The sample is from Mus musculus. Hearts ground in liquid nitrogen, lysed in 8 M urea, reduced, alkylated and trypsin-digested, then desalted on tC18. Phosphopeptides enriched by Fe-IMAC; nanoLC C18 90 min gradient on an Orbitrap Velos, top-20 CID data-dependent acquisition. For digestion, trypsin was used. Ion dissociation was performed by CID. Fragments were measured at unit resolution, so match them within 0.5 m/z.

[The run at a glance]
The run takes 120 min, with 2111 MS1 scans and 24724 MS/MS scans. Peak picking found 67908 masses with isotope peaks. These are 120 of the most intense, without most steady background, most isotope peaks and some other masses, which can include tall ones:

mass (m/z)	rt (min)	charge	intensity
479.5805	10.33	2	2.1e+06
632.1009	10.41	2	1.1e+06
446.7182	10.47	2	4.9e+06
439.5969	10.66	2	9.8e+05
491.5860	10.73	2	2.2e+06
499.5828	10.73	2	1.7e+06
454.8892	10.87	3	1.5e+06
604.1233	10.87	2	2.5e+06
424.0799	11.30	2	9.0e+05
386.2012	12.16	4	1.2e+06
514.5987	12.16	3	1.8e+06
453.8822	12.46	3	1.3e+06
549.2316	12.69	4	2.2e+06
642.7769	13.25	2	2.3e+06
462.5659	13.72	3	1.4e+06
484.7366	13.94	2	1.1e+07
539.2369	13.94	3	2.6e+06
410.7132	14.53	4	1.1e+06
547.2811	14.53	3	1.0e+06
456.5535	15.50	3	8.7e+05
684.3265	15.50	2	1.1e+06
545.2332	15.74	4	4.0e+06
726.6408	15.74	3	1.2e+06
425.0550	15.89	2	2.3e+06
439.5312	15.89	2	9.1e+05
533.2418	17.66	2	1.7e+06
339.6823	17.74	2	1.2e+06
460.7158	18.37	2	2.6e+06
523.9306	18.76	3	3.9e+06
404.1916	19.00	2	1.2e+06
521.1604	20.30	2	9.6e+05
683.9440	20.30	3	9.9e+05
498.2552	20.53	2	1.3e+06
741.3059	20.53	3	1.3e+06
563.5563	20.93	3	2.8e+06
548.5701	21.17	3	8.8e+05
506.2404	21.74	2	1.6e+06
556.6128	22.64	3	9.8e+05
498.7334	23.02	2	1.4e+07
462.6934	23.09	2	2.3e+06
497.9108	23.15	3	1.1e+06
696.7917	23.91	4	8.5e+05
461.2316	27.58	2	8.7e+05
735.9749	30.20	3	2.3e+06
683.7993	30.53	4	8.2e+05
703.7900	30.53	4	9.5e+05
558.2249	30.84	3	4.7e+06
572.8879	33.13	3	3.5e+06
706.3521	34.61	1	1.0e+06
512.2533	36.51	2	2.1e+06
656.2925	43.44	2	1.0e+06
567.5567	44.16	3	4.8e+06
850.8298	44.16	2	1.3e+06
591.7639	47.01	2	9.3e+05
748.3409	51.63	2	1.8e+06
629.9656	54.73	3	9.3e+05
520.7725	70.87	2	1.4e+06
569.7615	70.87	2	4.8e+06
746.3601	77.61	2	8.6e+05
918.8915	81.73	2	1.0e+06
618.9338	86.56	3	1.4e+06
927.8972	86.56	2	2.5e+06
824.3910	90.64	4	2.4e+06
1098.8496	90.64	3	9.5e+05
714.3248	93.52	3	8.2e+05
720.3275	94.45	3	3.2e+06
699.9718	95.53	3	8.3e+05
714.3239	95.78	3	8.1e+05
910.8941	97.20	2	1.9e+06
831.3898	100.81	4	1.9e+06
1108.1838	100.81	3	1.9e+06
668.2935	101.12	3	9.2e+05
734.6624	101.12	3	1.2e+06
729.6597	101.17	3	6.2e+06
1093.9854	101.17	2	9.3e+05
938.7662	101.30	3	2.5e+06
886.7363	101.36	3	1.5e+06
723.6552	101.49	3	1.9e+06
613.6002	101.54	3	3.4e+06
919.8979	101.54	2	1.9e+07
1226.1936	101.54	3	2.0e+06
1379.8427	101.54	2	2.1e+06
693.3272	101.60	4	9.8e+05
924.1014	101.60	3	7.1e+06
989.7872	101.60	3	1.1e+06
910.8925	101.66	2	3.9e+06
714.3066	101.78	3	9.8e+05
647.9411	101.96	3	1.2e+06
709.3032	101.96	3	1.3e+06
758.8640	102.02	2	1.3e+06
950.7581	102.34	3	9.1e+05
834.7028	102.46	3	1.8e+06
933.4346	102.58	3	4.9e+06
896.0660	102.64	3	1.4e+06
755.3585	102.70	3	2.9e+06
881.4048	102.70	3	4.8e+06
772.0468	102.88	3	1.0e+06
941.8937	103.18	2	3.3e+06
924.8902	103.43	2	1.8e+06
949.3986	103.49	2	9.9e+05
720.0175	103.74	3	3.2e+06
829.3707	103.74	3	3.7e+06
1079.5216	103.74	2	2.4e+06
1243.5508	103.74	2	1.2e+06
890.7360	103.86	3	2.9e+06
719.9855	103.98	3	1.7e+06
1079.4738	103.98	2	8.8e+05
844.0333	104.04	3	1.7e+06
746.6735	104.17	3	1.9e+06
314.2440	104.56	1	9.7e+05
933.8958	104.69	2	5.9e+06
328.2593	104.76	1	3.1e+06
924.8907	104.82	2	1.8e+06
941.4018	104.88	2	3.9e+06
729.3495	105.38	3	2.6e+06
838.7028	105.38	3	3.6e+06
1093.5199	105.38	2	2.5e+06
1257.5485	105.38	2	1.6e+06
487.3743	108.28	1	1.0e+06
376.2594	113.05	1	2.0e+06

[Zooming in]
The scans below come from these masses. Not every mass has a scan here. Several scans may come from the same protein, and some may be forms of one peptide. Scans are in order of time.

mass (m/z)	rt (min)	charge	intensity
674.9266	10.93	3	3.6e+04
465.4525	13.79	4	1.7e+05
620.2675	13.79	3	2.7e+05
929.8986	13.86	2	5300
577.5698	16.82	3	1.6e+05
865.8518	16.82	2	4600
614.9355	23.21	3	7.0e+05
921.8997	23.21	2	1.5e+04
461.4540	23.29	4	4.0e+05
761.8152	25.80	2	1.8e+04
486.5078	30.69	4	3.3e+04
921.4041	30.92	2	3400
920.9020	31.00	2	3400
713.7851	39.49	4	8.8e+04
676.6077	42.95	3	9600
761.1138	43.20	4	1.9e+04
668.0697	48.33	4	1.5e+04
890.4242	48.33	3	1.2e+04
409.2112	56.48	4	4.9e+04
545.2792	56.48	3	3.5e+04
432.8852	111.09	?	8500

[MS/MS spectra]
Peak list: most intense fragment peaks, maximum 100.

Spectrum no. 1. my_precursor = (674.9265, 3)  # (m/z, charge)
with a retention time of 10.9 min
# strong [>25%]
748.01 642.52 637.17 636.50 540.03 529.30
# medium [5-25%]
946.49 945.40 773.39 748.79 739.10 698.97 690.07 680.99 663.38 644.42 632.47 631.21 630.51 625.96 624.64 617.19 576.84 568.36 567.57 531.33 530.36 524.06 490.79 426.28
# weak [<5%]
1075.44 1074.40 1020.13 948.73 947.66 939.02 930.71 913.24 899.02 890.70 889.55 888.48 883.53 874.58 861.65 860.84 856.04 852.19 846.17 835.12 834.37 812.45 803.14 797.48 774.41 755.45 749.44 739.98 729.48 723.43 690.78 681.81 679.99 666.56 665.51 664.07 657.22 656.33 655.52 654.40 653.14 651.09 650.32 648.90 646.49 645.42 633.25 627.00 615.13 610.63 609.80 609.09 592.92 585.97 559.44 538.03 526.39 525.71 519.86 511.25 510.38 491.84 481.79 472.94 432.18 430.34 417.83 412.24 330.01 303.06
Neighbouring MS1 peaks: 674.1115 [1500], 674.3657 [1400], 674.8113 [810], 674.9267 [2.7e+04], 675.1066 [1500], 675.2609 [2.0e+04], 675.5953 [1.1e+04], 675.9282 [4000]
Best hit: KEGDHSS[+79.9663]QEGDEDPEQR
Confidence: 70%
Alternative assignments: KEGDHS[+79.9663]SQEGDEDPEQR (30%)
Same sequence; the site is what is uncertain.
Protein: Histidine rich calcium binding protein (Hrc, G5E8J6)
Fragment annotation for the first candidate: y4 529.30, y5 644.42, y6 773.39, y7 888.48, y8 945.40, y9 1074.40, y13++ 797.48, y15++ 883.53, b9++ 540.03, b10++ 568.36, b11++ 625.96, b12++ 690.07, b13++ 748.01, b15++ 860.84, y11-H3PO4++ 636.50, y16-H3PO4++ 899.02, b7-H3PO4 723.43, b8-H3PO4++ 426.28, b9-H3PO4++ 490.79, b11-H3PO4++ 576.84, b13-H3PO4++ 698.97, b13-H2O++ or b13-NH3++ 739.10, p-H3PO4+++ 642.52, y4 isotope 530.36, y5 isotope 645.42, y6 isotope 774.41, y8 isotope 946.49, y9 isotope 1075.44

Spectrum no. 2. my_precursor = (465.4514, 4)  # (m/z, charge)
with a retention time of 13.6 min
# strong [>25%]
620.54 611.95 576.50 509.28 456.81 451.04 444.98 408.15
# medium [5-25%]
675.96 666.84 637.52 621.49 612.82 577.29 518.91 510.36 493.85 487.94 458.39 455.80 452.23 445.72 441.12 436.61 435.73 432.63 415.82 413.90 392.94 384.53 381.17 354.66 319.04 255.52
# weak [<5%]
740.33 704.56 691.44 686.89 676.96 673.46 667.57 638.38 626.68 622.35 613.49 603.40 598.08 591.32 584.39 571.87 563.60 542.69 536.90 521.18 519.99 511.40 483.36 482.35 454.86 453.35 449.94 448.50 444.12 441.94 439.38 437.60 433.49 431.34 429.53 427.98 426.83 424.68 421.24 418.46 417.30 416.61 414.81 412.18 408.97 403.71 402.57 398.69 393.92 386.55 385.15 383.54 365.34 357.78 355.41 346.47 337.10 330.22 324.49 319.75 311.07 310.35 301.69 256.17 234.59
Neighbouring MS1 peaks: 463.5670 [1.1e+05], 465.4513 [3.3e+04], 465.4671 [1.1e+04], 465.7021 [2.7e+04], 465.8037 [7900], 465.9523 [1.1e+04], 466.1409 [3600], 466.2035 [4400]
Best hit: KRHS[+79.9663]GDFGADAQGAM[+15.9949]SK
Confidence: 90%
Protein: Myoglobin (Mb, P04247)
Fragment annotation: y5 509.28, b9++ 518.91, b10++ 576.50, b10+++ 384.53, b11++ 611.95, b11+++ 408.15, b12++ 675.96, b12+++ 451.04, p-H3PO4++++ 441.12, y5 isotope 510.36

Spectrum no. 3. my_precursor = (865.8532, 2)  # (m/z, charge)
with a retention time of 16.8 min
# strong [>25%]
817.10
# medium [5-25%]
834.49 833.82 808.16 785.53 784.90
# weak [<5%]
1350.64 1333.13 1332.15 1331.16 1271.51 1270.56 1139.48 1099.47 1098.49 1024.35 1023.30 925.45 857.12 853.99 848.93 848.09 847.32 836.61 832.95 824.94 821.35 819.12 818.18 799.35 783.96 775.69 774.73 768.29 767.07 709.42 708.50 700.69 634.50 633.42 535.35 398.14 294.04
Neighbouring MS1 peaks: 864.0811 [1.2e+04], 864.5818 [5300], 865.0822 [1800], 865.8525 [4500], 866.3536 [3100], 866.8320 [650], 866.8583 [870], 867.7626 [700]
Best hit: RHS[+79.9663]GDFGADAQGAM[+15.9949]SK
Confidence: 90%
Protein: Myoglobin (Mb, P04247)
Fragment annotation: y7 708.50, y11 1098.49, b5 633.42, b9 1023.30, b5-H3PO4 535.35, b9-H3PO4 925.45, p-H3PO4++ 817.10, p-H2O++ 857.12, b9 isotope 1024.35, y11 isotope 1099.47

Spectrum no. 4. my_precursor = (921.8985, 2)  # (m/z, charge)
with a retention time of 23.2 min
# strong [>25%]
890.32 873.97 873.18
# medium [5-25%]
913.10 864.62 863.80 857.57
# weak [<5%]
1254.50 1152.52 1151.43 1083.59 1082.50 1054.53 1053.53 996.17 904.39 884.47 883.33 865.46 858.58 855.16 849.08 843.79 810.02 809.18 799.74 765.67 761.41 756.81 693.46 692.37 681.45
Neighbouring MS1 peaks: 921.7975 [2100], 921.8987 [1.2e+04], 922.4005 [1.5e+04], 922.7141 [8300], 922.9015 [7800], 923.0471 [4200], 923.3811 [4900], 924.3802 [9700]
Best hit: KRHS[+79.9663]GDFGADAQGAMSK
Confidence: 90%
Protein: Myoglobin (Mb, P04247)
Fragment annotation: y7 692.37, y11 1082.50, b7-H2O 890.32, b10-H3PO4 1053.53, p-H3PO4++ 873.18, p-H2O++ 913.10, y7 isotope 693.46, y11 isotope 1083.59

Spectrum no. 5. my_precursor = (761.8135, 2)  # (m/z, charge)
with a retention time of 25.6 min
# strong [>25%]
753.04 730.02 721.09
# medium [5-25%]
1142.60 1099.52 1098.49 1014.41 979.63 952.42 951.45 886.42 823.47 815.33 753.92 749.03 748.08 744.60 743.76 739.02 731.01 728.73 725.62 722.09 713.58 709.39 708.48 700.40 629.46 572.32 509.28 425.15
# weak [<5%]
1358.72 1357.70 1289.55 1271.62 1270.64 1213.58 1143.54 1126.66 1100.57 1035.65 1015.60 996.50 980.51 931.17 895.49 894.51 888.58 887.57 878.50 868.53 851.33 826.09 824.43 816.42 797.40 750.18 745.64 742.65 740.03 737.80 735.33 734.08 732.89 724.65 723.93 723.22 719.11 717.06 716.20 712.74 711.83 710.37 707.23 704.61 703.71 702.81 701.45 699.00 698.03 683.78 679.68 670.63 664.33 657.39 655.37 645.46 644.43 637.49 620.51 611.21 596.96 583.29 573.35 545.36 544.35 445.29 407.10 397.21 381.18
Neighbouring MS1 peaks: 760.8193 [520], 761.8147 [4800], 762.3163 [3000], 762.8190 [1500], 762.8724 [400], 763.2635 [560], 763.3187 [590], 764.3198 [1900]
Compared with scan 3, this peptide measures about 208.08 Da lighter. Recurring here: scan 3's y7 and y11. Shifted by that mass: scan 3's b5 to 425.15 (b4 here), b9 to 815.33 (b8 here).
Best hit: [+27.9949]-HSGDFGADAQGAM[+15.9949]SK
Confidence: 85%
Protein: Myoglobin (Mb, P04247)
Fragment annotation: y3 381.18, y5 509.28, y6 637.49, y7 708.48, y8 823.47, y9 894.51, y10 951.45, y11 1098.49, y12 1213.58, y13 1270.64, y14 1357.70, b4 425.15, b5 572.32, b7 700.40, b8 815.33, b9 886.42, b10 1014.41, b12 1142.60, b13 1289.55, b4-H2O 407.10, b8-H2O 797.40, a5 544.35, p-H2O++ 753.04, b5 isotope 573.35, b7 isotope 701.45, y7 isotope 709.39, b8 isotope 816.42, y8 isotope 824.43, y9 isotope 895.49, y10 isotope 952.42, b10 isotope 1015.60, y11 isotope 1099.52, b12 isotope 1143.54, y14 isotope 1358.72

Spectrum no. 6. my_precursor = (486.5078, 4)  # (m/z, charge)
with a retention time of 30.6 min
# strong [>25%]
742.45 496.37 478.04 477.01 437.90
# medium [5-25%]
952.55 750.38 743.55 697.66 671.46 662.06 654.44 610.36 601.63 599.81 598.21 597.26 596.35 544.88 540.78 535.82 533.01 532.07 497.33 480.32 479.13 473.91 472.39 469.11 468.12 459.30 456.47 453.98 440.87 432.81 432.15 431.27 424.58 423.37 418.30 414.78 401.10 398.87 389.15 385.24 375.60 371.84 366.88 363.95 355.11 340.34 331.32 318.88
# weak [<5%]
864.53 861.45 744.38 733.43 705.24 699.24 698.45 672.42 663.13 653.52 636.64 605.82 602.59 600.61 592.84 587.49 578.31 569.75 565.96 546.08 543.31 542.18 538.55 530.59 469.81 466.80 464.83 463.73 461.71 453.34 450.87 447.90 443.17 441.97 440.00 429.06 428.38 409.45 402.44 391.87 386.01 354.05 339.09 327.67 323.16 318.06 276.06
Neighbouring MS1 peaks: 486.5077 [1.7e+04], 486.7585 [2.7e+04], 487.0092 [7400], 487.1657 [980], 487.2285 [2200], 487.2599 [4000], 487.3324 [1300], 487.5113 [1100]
Best hit: [+27.9949]-KGQHAAEIQPLAQSHATK
Confidence: 80%
Protein: Myoglobin (Mb, P04247), if the peptide is right
Fragment annotation: y4 456.47, y6 671.46, y7 742.45, y7++ 371.84, y9 952.55, y9++ 477.01, y12++ 662.06, y13++ 697.66, b7 750.38, b9++ 496.37, b9+++ 331.32, b10++ 544.88, b11++ 601.63, y6 isotope 672.42, y7 isotope 743.55

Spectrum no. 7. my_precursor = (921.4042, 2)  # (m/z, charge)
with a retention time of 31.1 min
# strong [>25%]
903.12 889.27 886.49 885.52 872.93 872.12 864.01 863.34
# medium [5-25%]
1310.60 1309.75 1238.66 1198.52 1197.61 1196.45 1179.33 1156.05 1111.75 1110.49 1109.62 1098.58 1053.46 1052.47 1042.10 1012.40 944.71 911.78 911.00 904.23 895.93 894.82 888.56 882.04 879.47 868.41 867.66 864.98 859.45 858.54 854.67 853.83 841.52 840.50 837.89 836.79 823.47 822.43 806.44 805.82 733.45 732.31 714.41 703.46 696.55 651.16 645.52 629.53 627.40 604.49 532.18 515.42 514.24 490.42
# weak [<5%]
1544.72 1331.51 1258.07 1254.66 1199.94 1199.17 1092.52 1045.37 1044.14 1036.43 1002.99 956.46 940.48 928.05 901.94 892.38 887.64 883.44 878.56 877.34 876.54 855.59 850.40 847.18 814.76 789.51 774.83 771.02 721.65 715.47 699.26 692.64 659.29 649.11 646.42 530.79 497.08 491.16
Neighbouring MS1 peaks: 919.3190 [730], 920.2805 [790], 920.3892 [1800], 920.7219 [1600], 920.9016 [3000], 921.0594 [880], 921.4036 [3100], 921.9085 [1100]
Best hit: ETATELSGS[+79.9663]PPSNGTANK at M+1
Confidence: 70%
Alternative assignments: ETATELSGSPPS[+79.9663]NGTANK at M+1 (10%); ETATELSGSPPSNGT[+79.9663]ANK at M+1 (10%); ETATELSGS[+79.9663]PPSN[+0.9840]GTANK (5%)
Protein: Isoform 2 of CUGBP Elav-like family member 2 (Celf2, Q9Z0H4-2) (or a close relative)
Fragment annotation for the first candidate: y5 490.42, y6 604.49, y9 885.52, y10 1052.47, y11 1109.62, y12 1196.45, y13 1309.75, y16++ 805.82, b6 645.52, b7 732.31, b8 789.51, b9 956.46, y11-NH3 1092.52, y12-H3PO4 1098.58, b5-H2O 514.24, b6-H2O 627.40, b7-H2O 714.41, b9-H3PO4 858.54, p-H3PO4++ 872.12, b6 isotope 646.42, b7-H2O isotope 715.47, b9-H3PO4 isotope 859.45, y11 isotope 1110.49

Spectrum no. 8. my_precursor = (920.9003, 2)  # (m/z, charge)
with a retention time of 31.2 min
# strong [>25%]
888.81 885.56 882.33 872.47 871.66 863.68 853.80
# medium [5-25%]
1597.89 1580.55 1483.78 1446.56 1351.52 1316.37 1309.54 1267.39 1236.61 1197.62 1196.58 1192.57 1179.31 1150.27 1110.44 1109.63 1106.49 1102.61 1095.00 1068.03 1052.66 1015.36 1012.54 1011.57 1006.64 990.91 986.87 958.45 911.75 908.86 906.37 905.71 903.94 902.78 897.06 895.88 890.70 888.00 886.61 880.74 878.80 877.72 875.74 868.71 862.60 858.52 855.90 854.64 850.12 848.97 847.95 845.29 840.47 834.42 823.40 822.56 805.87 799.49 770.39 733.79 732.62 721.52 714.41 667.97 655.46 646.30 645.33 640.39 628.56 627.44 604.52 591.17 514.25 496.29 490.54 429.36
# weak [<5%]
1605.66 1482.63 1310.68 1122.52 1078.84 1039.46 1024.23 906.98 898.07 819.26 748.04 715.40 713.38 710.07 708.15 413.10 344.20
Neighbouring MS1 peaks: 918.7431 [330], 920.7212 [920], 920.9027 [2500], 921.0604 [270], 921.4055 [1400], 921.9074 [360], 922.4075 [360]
Best hit: ETATELSGS[+79.9663]PPSNGTANK
Confidence: 98%
Protein: Isoform 2 of CUGBP Elav-like family member 2 (Celf2, Q9Z0H4-2) (or a close relative)
Fragment annotation: y5 490.54, y6 604.52, y9 885.56, y11 1109.63, y12 1196.58, y13 1309.54, y13++ 655.46, y16++ 805.87, b6 645.33, b7 732.62, b13 1351.52, y11-H3PO4 1011.57, b5-H2O 514.25, b6-H2O 627.44, b7-H2O 714.41, b9-H3PO4 858.52, b16-H3PO4 1482.63, a11 1122.52, y15++ or y8-H2O 770.39, y10 or b11-H3PO4 1052.66, p-H3PO4++ 871.66, b7-H2O isotope 715.40, y9 isotope 886.61, y11 isotope 1110.44, y12 isotope 1197.62

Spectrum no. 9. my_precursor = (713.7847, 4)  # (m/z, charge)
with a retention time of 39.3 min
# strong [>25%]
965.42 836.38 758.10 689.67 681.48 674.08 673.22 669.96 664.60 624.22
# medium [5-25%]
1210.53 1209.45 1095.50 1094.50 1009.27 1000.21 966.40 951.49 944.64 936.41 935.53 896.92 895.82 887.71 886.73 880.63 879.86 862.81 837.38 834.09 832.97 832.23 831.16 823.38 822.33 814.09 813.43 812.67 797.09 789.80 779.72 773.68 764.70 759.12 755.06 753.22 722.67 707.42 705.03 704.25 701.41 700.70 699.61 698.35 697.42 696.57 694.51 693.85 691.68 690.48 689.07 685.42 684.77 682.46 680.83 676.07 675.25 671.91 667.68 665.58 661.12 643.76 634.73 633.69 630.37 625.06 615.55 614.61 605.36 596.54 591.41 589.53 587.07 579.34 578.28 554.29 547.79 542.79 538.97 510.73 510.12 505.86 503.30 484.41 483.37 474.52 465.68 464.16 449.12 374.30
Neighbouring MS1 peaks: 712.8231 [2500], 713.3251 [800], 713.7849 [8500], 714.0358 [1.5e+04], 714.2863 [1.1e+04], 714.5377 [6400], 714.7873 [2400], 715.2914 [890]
Best hit: [-17.0265]-QSHQNEEEEDEAVS[+79.9663]TEHWHQSPR
Confidence: 75%
Alternative assignments: [-17.0265]-QSHQNEEEEDEAVSTEHWHQS[+79.9663]PR (15%); [-17.0265]-QSHQNEEEEDEAVST[+79.9663]EHWHQSPR (10%)
Same sequence; the site is what is uncertain.
Protein: Histidine rich calcium binding protein (Hrc, G5E8J6)
Fragment annotation for the first candidate: y5 624.22, y9++ 589.53, y12++ 758.10, y12+++ 505.86, y13++ 822.33, b4 464.16, b5 578.28, b6 707.42, b7 836.38, b8 965.42, b9 1094.50, b9++ 547.79, b10 1209.45, b10++ 605.36, b11++ 669.96, b13++ 755.06, y14-H3PO4++ 831.16, y16+++ or y10++ 673.22, y15++ or b16-H2O++ 944.64, p-H3PO4++++ 689.67, b5 isotope 579.34, y5 isotope 625.06, b7 isotope 837.38, b8 isotope 966.40, b9 isotope 1095.50, b10 isotope 1210.53

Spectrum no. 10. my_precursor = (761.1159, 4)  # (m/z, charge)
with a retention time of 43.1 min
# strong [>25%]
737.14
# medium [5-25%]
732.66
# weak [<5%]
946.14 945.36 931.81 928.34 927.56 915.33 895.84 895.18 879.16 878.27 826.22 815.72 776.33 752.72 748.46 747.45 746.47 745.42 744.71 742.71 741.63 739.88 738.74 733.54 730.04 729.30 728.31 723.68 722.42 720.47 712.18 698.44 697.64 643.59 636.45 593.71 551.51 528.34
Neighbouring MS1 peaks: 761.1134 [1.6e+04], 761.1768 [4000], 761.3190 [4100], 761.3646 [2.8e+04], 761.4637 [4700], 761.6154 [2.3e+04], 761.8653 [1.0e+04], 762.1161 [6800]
Best hit: [-17.0265]-QGHREPVQGEIAHQPLQPTGPSSRES[+79.9663]R
Confidence: 25%
Alternative assignments: [-17.0265]-QGHREPVQGEIAHQPLQPTGPSS[+79.9663]RESR (25%); [-17.0265]-QGHREPVQGEIAHQPLQPTGPS[+79.9663]SRESR (25%); [-17.0265]-QGHREPVQGEIAHQPLQPT[+79.9663]GPSSRESR (10%)
Same sequence; the site is what is uncertain.
Protein: Histidine rich calcium binding protein (Hrc, G5E8J6)
Fragment annotation for the first candidate: none made

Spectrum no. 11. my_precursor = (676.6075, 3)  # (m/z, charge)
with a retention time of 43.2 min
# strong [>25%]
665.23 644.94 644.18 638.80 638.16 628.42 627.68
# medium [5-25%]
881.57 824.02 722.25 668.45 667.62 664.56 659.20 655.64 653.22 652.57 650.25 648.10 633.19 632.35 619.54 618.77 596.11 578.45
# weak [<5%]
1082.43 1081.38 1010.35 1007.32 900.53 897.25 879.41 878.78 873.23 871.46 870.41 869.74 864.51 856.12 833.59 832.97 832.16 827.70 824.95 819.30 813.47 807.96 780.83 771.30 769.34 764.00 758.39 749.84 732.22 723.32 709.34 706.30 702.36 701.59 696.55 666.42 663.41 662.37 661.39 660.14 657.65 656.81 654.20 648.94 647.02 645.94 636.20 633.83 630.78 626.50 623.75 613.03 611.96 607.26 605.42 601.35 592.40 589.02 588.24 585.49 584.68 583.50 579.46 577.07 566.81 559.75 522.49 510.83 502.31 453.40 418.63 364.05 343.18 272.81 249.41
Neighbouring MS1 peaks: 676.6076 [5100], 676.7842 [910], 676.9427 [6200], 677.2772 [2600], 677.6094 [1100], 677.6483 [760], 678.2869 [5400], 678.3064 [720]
Best hit: EHDNEDLGDS[+79.9663]AENHLPR
Confidence: 99%
Protein: Histidine rich calcium binding protein (Hrc, G5E8J6)
Fragment annotation: y8++ 502.31, y9++ 559.75, y12++ 702.36, y14++ 824.02, y15++ 881.57, b11++ 632.35, y11-H3PO4++ 596.11, y12-H3PO4++ 653.22, b5-H2O 607.26, b6-H2O 722.25, b11-H3PO4++ 583.50, p-H3PO4+++ 644.18, b6-H2O isotope 723.32

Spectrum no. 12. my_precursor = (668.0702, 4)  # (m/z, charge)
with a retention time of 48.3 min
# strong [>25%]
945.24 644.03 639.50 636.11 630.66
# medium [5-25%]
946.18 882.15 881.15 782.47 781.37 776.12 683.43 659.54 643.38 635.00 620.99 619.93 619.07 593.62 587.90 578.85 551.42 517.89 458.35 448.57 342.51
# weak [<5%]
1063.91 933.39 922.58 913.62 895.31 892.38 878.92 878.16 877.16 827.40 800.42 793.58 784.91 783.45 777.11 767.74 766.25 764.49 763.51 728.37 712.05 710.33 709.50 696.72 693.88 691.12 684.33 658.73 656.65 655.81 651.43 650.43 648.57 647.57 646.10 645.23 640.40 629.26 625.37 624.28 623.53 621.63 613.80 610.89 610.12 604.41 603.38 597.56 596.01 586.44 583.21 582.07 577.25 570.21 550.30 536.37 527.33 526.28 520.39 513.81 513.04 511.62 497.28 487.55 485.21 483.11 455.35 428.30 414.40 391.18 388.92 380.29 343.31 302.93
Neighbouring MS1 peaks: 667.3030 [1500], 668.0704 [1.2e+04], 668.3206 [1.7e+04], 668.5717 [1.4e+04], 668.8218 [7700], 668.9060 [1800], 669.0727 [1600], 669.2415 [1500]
Best hit: [-17.0265]-QGHREPVQGEIAHQPLQPTGPS[+79.9663]SR
Confidence: 55%
Alternative assignments: [-17.0265]-QGHREPVQGEIAHQPLQPTGPSS[+79.9663]R (40%)
Same sequence; the site is what is uncertain.
Protein: Histidine rich calcium binding protein (Hrc, G5E8J6)
Fragment annotation for the first candidate: y5 583.21, y7 781.37, b12++ 643.38, b16++ 881.15, b16+++ 587.90, b17++ 945.24, b17+++ 630.66, y5-H3PO4 485.21, y6-H3PO4 586.44, y7-H3PO4 683.43, y7-H3PO4++ or y6++ 342.51, b14+++ or y14-H2O+++ 517.89, y7 isotope 782.47

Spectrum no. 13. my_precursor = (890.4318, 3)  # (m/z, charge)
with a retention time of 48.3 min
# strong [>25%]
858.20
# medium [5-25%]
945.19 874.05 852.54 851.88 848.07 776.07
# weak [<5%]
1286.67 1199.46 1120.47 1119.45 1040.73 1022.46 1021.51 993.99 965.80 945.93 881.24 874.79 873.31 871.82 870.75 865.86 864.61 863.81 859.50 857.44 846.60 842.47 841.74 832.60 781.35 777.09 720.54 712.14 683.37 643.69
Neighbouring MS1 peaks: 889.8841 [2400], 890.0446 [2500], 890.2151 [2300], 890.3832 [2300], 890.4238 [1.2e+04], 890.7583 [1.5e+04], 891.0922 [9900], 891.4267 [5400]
Best hit: [-17.0265]-QGHREPVQGEIAHQPLQPTGPSS[+79.9663]R
Confidence: 40%
Alternative assignments: [-17.0265]-QGHREPVQGEIAHQPLQPTGPS[+79.9663]SR (35%); [-17.0265]-QGHREPVQGEIAHQPLQPT[+79.9663]GPSSR (15%)
Same sequence; the site is what is uncertain.
Protein: Histidine rich calcium binding protein (Hrc, G5E8J6)
Fragment annotation for the first candidate: y7 781.35, y10 1119.45, b13++ 712.14, b16++ 881.24, b17++ 945.19, y10-H3PO4 1021.51, y12-H3PO4 1286.67, b14++ or y14-H2O++ 776.07, p-H3PO4+++ 858.20, y10 isotope 1120.47

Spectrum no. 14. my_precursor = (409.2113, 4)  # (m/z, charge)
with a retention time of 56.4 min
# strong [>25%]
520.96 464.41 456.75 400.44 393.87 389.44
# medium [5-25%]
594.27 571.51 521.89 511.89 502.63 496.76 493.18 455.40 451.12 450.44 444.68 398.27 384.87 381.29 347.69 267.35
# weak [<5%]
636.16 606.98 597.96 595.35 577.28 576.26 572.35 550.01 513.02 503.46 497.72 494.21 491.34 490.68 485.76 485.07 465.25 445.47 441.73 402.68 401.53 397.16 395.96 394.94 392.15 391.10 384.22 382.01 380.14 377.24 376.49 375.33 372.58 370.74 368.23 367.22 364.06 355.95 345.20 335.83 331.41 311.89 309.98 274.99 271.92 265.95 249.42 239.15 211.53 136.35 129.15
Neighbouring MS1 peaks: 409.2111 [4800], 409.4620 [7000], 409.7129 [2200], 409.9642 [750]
Best hit: [+27.9949]-THPETLDKFDKFK
Confidence: 85%
Protein: Myoglobin (Mb, P04247)
Fragment annotation: y7++ 464.41, y8++ 520.96, y8+++ 347.69, y9++ 571.51, y9+++ 381.29, y11+++ 456.75, b3 364.06, b4 493.18, b5 594.27, b10++ 606.98, b5-H2O 576.26, b4 isotope 494.21, b5-H2O isotope 577.28, b5 isotope 595.35

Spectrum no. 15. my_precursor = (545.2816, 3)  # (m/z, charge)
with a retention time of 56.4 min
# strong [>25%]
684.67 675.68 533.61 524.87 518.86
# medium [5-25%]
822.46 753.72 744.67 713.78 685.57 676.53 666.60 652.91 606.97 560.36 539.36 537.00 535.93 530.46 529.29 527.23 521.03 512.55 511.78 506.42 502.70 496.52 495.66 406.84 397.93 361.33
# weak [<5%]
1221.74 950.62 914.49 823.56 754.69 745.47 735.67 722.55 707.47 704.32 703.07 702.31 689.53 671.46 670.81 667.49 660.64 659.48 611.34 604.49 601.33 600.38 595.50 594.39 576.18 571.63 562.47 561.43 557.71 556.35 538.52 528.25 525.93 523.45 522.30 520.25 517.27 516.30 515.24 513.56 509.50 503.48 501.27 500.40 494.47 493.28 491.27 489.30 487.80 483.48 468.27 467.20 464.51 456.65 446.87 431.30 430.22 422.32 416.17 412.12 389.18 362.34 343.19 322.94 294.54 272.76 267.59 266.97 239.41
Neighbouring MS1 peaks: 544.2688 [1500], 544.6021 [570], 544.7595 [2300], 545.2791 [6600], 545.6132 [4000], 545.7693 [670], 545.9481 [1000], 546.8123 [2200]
Same neutral mass as scan 14, at another charge and at about the same time. The peaks in common include scan 14's b4, b5, b10++, y8++ and y9++.
Best hit: [+27.9949]-THPETLDKFDKFK
Confidence: 85%
Protein: Myoglobin (Mb, P04247)
Fragment annotation: y3 422.32, y6++ 406.84, y8++ 521.03, y9++ 571.63, y12+++ 502.70, b4 493.28, b5 594.39, b7 822.46, b8 950.62, b10++ 606.97, b12++ 744.67, y6-H2O++ 397.93, y11-H2O++ 675.68, y12-H2O+++ or b12+++ 496.52, y11++ or y5 684.67, p-H2O+++ 539.36, b7 isotope 823.56

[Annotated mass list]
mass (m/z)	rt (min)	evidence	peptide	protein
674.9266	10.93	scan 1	KEGDHSS[+79.9663]QEGDEDPEQR (site uncertain)	Hrc
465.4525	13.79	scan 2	KRHS[+79.9663]GDFGADAQGAM[+15.9949]SK	Mb
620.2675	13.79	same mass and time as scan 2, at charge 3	KRHS[+79.9663]GDFGADAQGAM[+15.9949]SK	Mb
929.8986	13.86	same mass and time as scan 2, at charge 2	KRHS[+79.9663]GDFGADAQGAM[+15.9949]SK	Mb
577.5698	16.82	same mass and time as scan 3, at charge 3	RHS[+79.9663]GDFGADAQGAM[+15.9949]SK	Mb
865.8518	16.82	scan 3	RHS[+79.9663]GDFGADAQGAM[+15.9949]SK	Mb
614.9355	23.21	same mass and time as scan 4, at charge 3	KRHS[+79.9663]GDFGADAQGAMSK	Mb
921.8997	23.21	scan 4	KRHS[+79.9663]GDFGADAQGAMSK	Mb
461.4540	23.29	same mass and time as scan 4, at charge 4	KRHS[+79.9663]GDFGADAQGAMSK	Mb
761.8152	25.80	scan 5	[+27.9949]-HSGDFGADAQGAM[+15.9949]SK	Mb
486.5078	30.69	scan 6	[+27.9949]-KGQHAAEIQPLAQSHATK (uncertain)	Mb, if the peptide is right
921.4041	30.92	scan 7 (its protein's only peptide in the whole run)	ETATELSGS[+79.9663]PPSNGTANK at M+1 (modification uncertain)	Celf2 (or a close relative) (rests on one peptide)
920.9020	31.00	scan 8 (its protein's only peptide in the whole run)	ETATELSGS[+79.9663]PPSNGTANK	Celf2 (or a close relative) (rests on one peptide)
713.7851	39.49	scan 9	[-17.0265]-QSHQNEEEEDEAVS[+79.9663]TEHWHQSPR (site uncertain)	Hrc
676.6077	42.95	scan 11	EHDNEDLGDS[+79.9663]AENHLPR	Hrc
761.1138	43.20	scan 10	[-17.0265]-QGHREPVQGEIAHQPLQPTGPSSRES[+79.9663]R (site uncertain)	Hrc
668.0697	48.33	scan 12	[-17.0265]-QGHREPVQGEIAHQPLQPTGPS[+79.9663]SR (site uncertain)	Hrc
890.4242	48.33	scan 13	[-17.0265]-QGHREPVQGEIAHQPLQPTGPSS[+79.9663]R (site uncertain)	Hrc
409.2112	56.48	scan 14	[+27.9949]-THPETLDKFDKFK	Mb
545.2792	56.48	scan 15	[+27.9949]-THPETLDKFDKFK	Mb
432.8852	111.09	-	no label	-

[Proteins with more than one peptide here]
- Scans 1, 9, 10, 11, 12 and 13: 5 peptides of Histidine rich calcium binding protein (Hrc, G5E8J6). These scans cover residues 120-136, 389-411 and 495-538 of its 738 residues.
- Scans 2, 3, 4, 5, 14 and 15: 4 peptides of Myoglobin (Mb, P04247). These scans cover residues 36-48 and 118-134 of its 154 residues. Scan 6 may belong here too.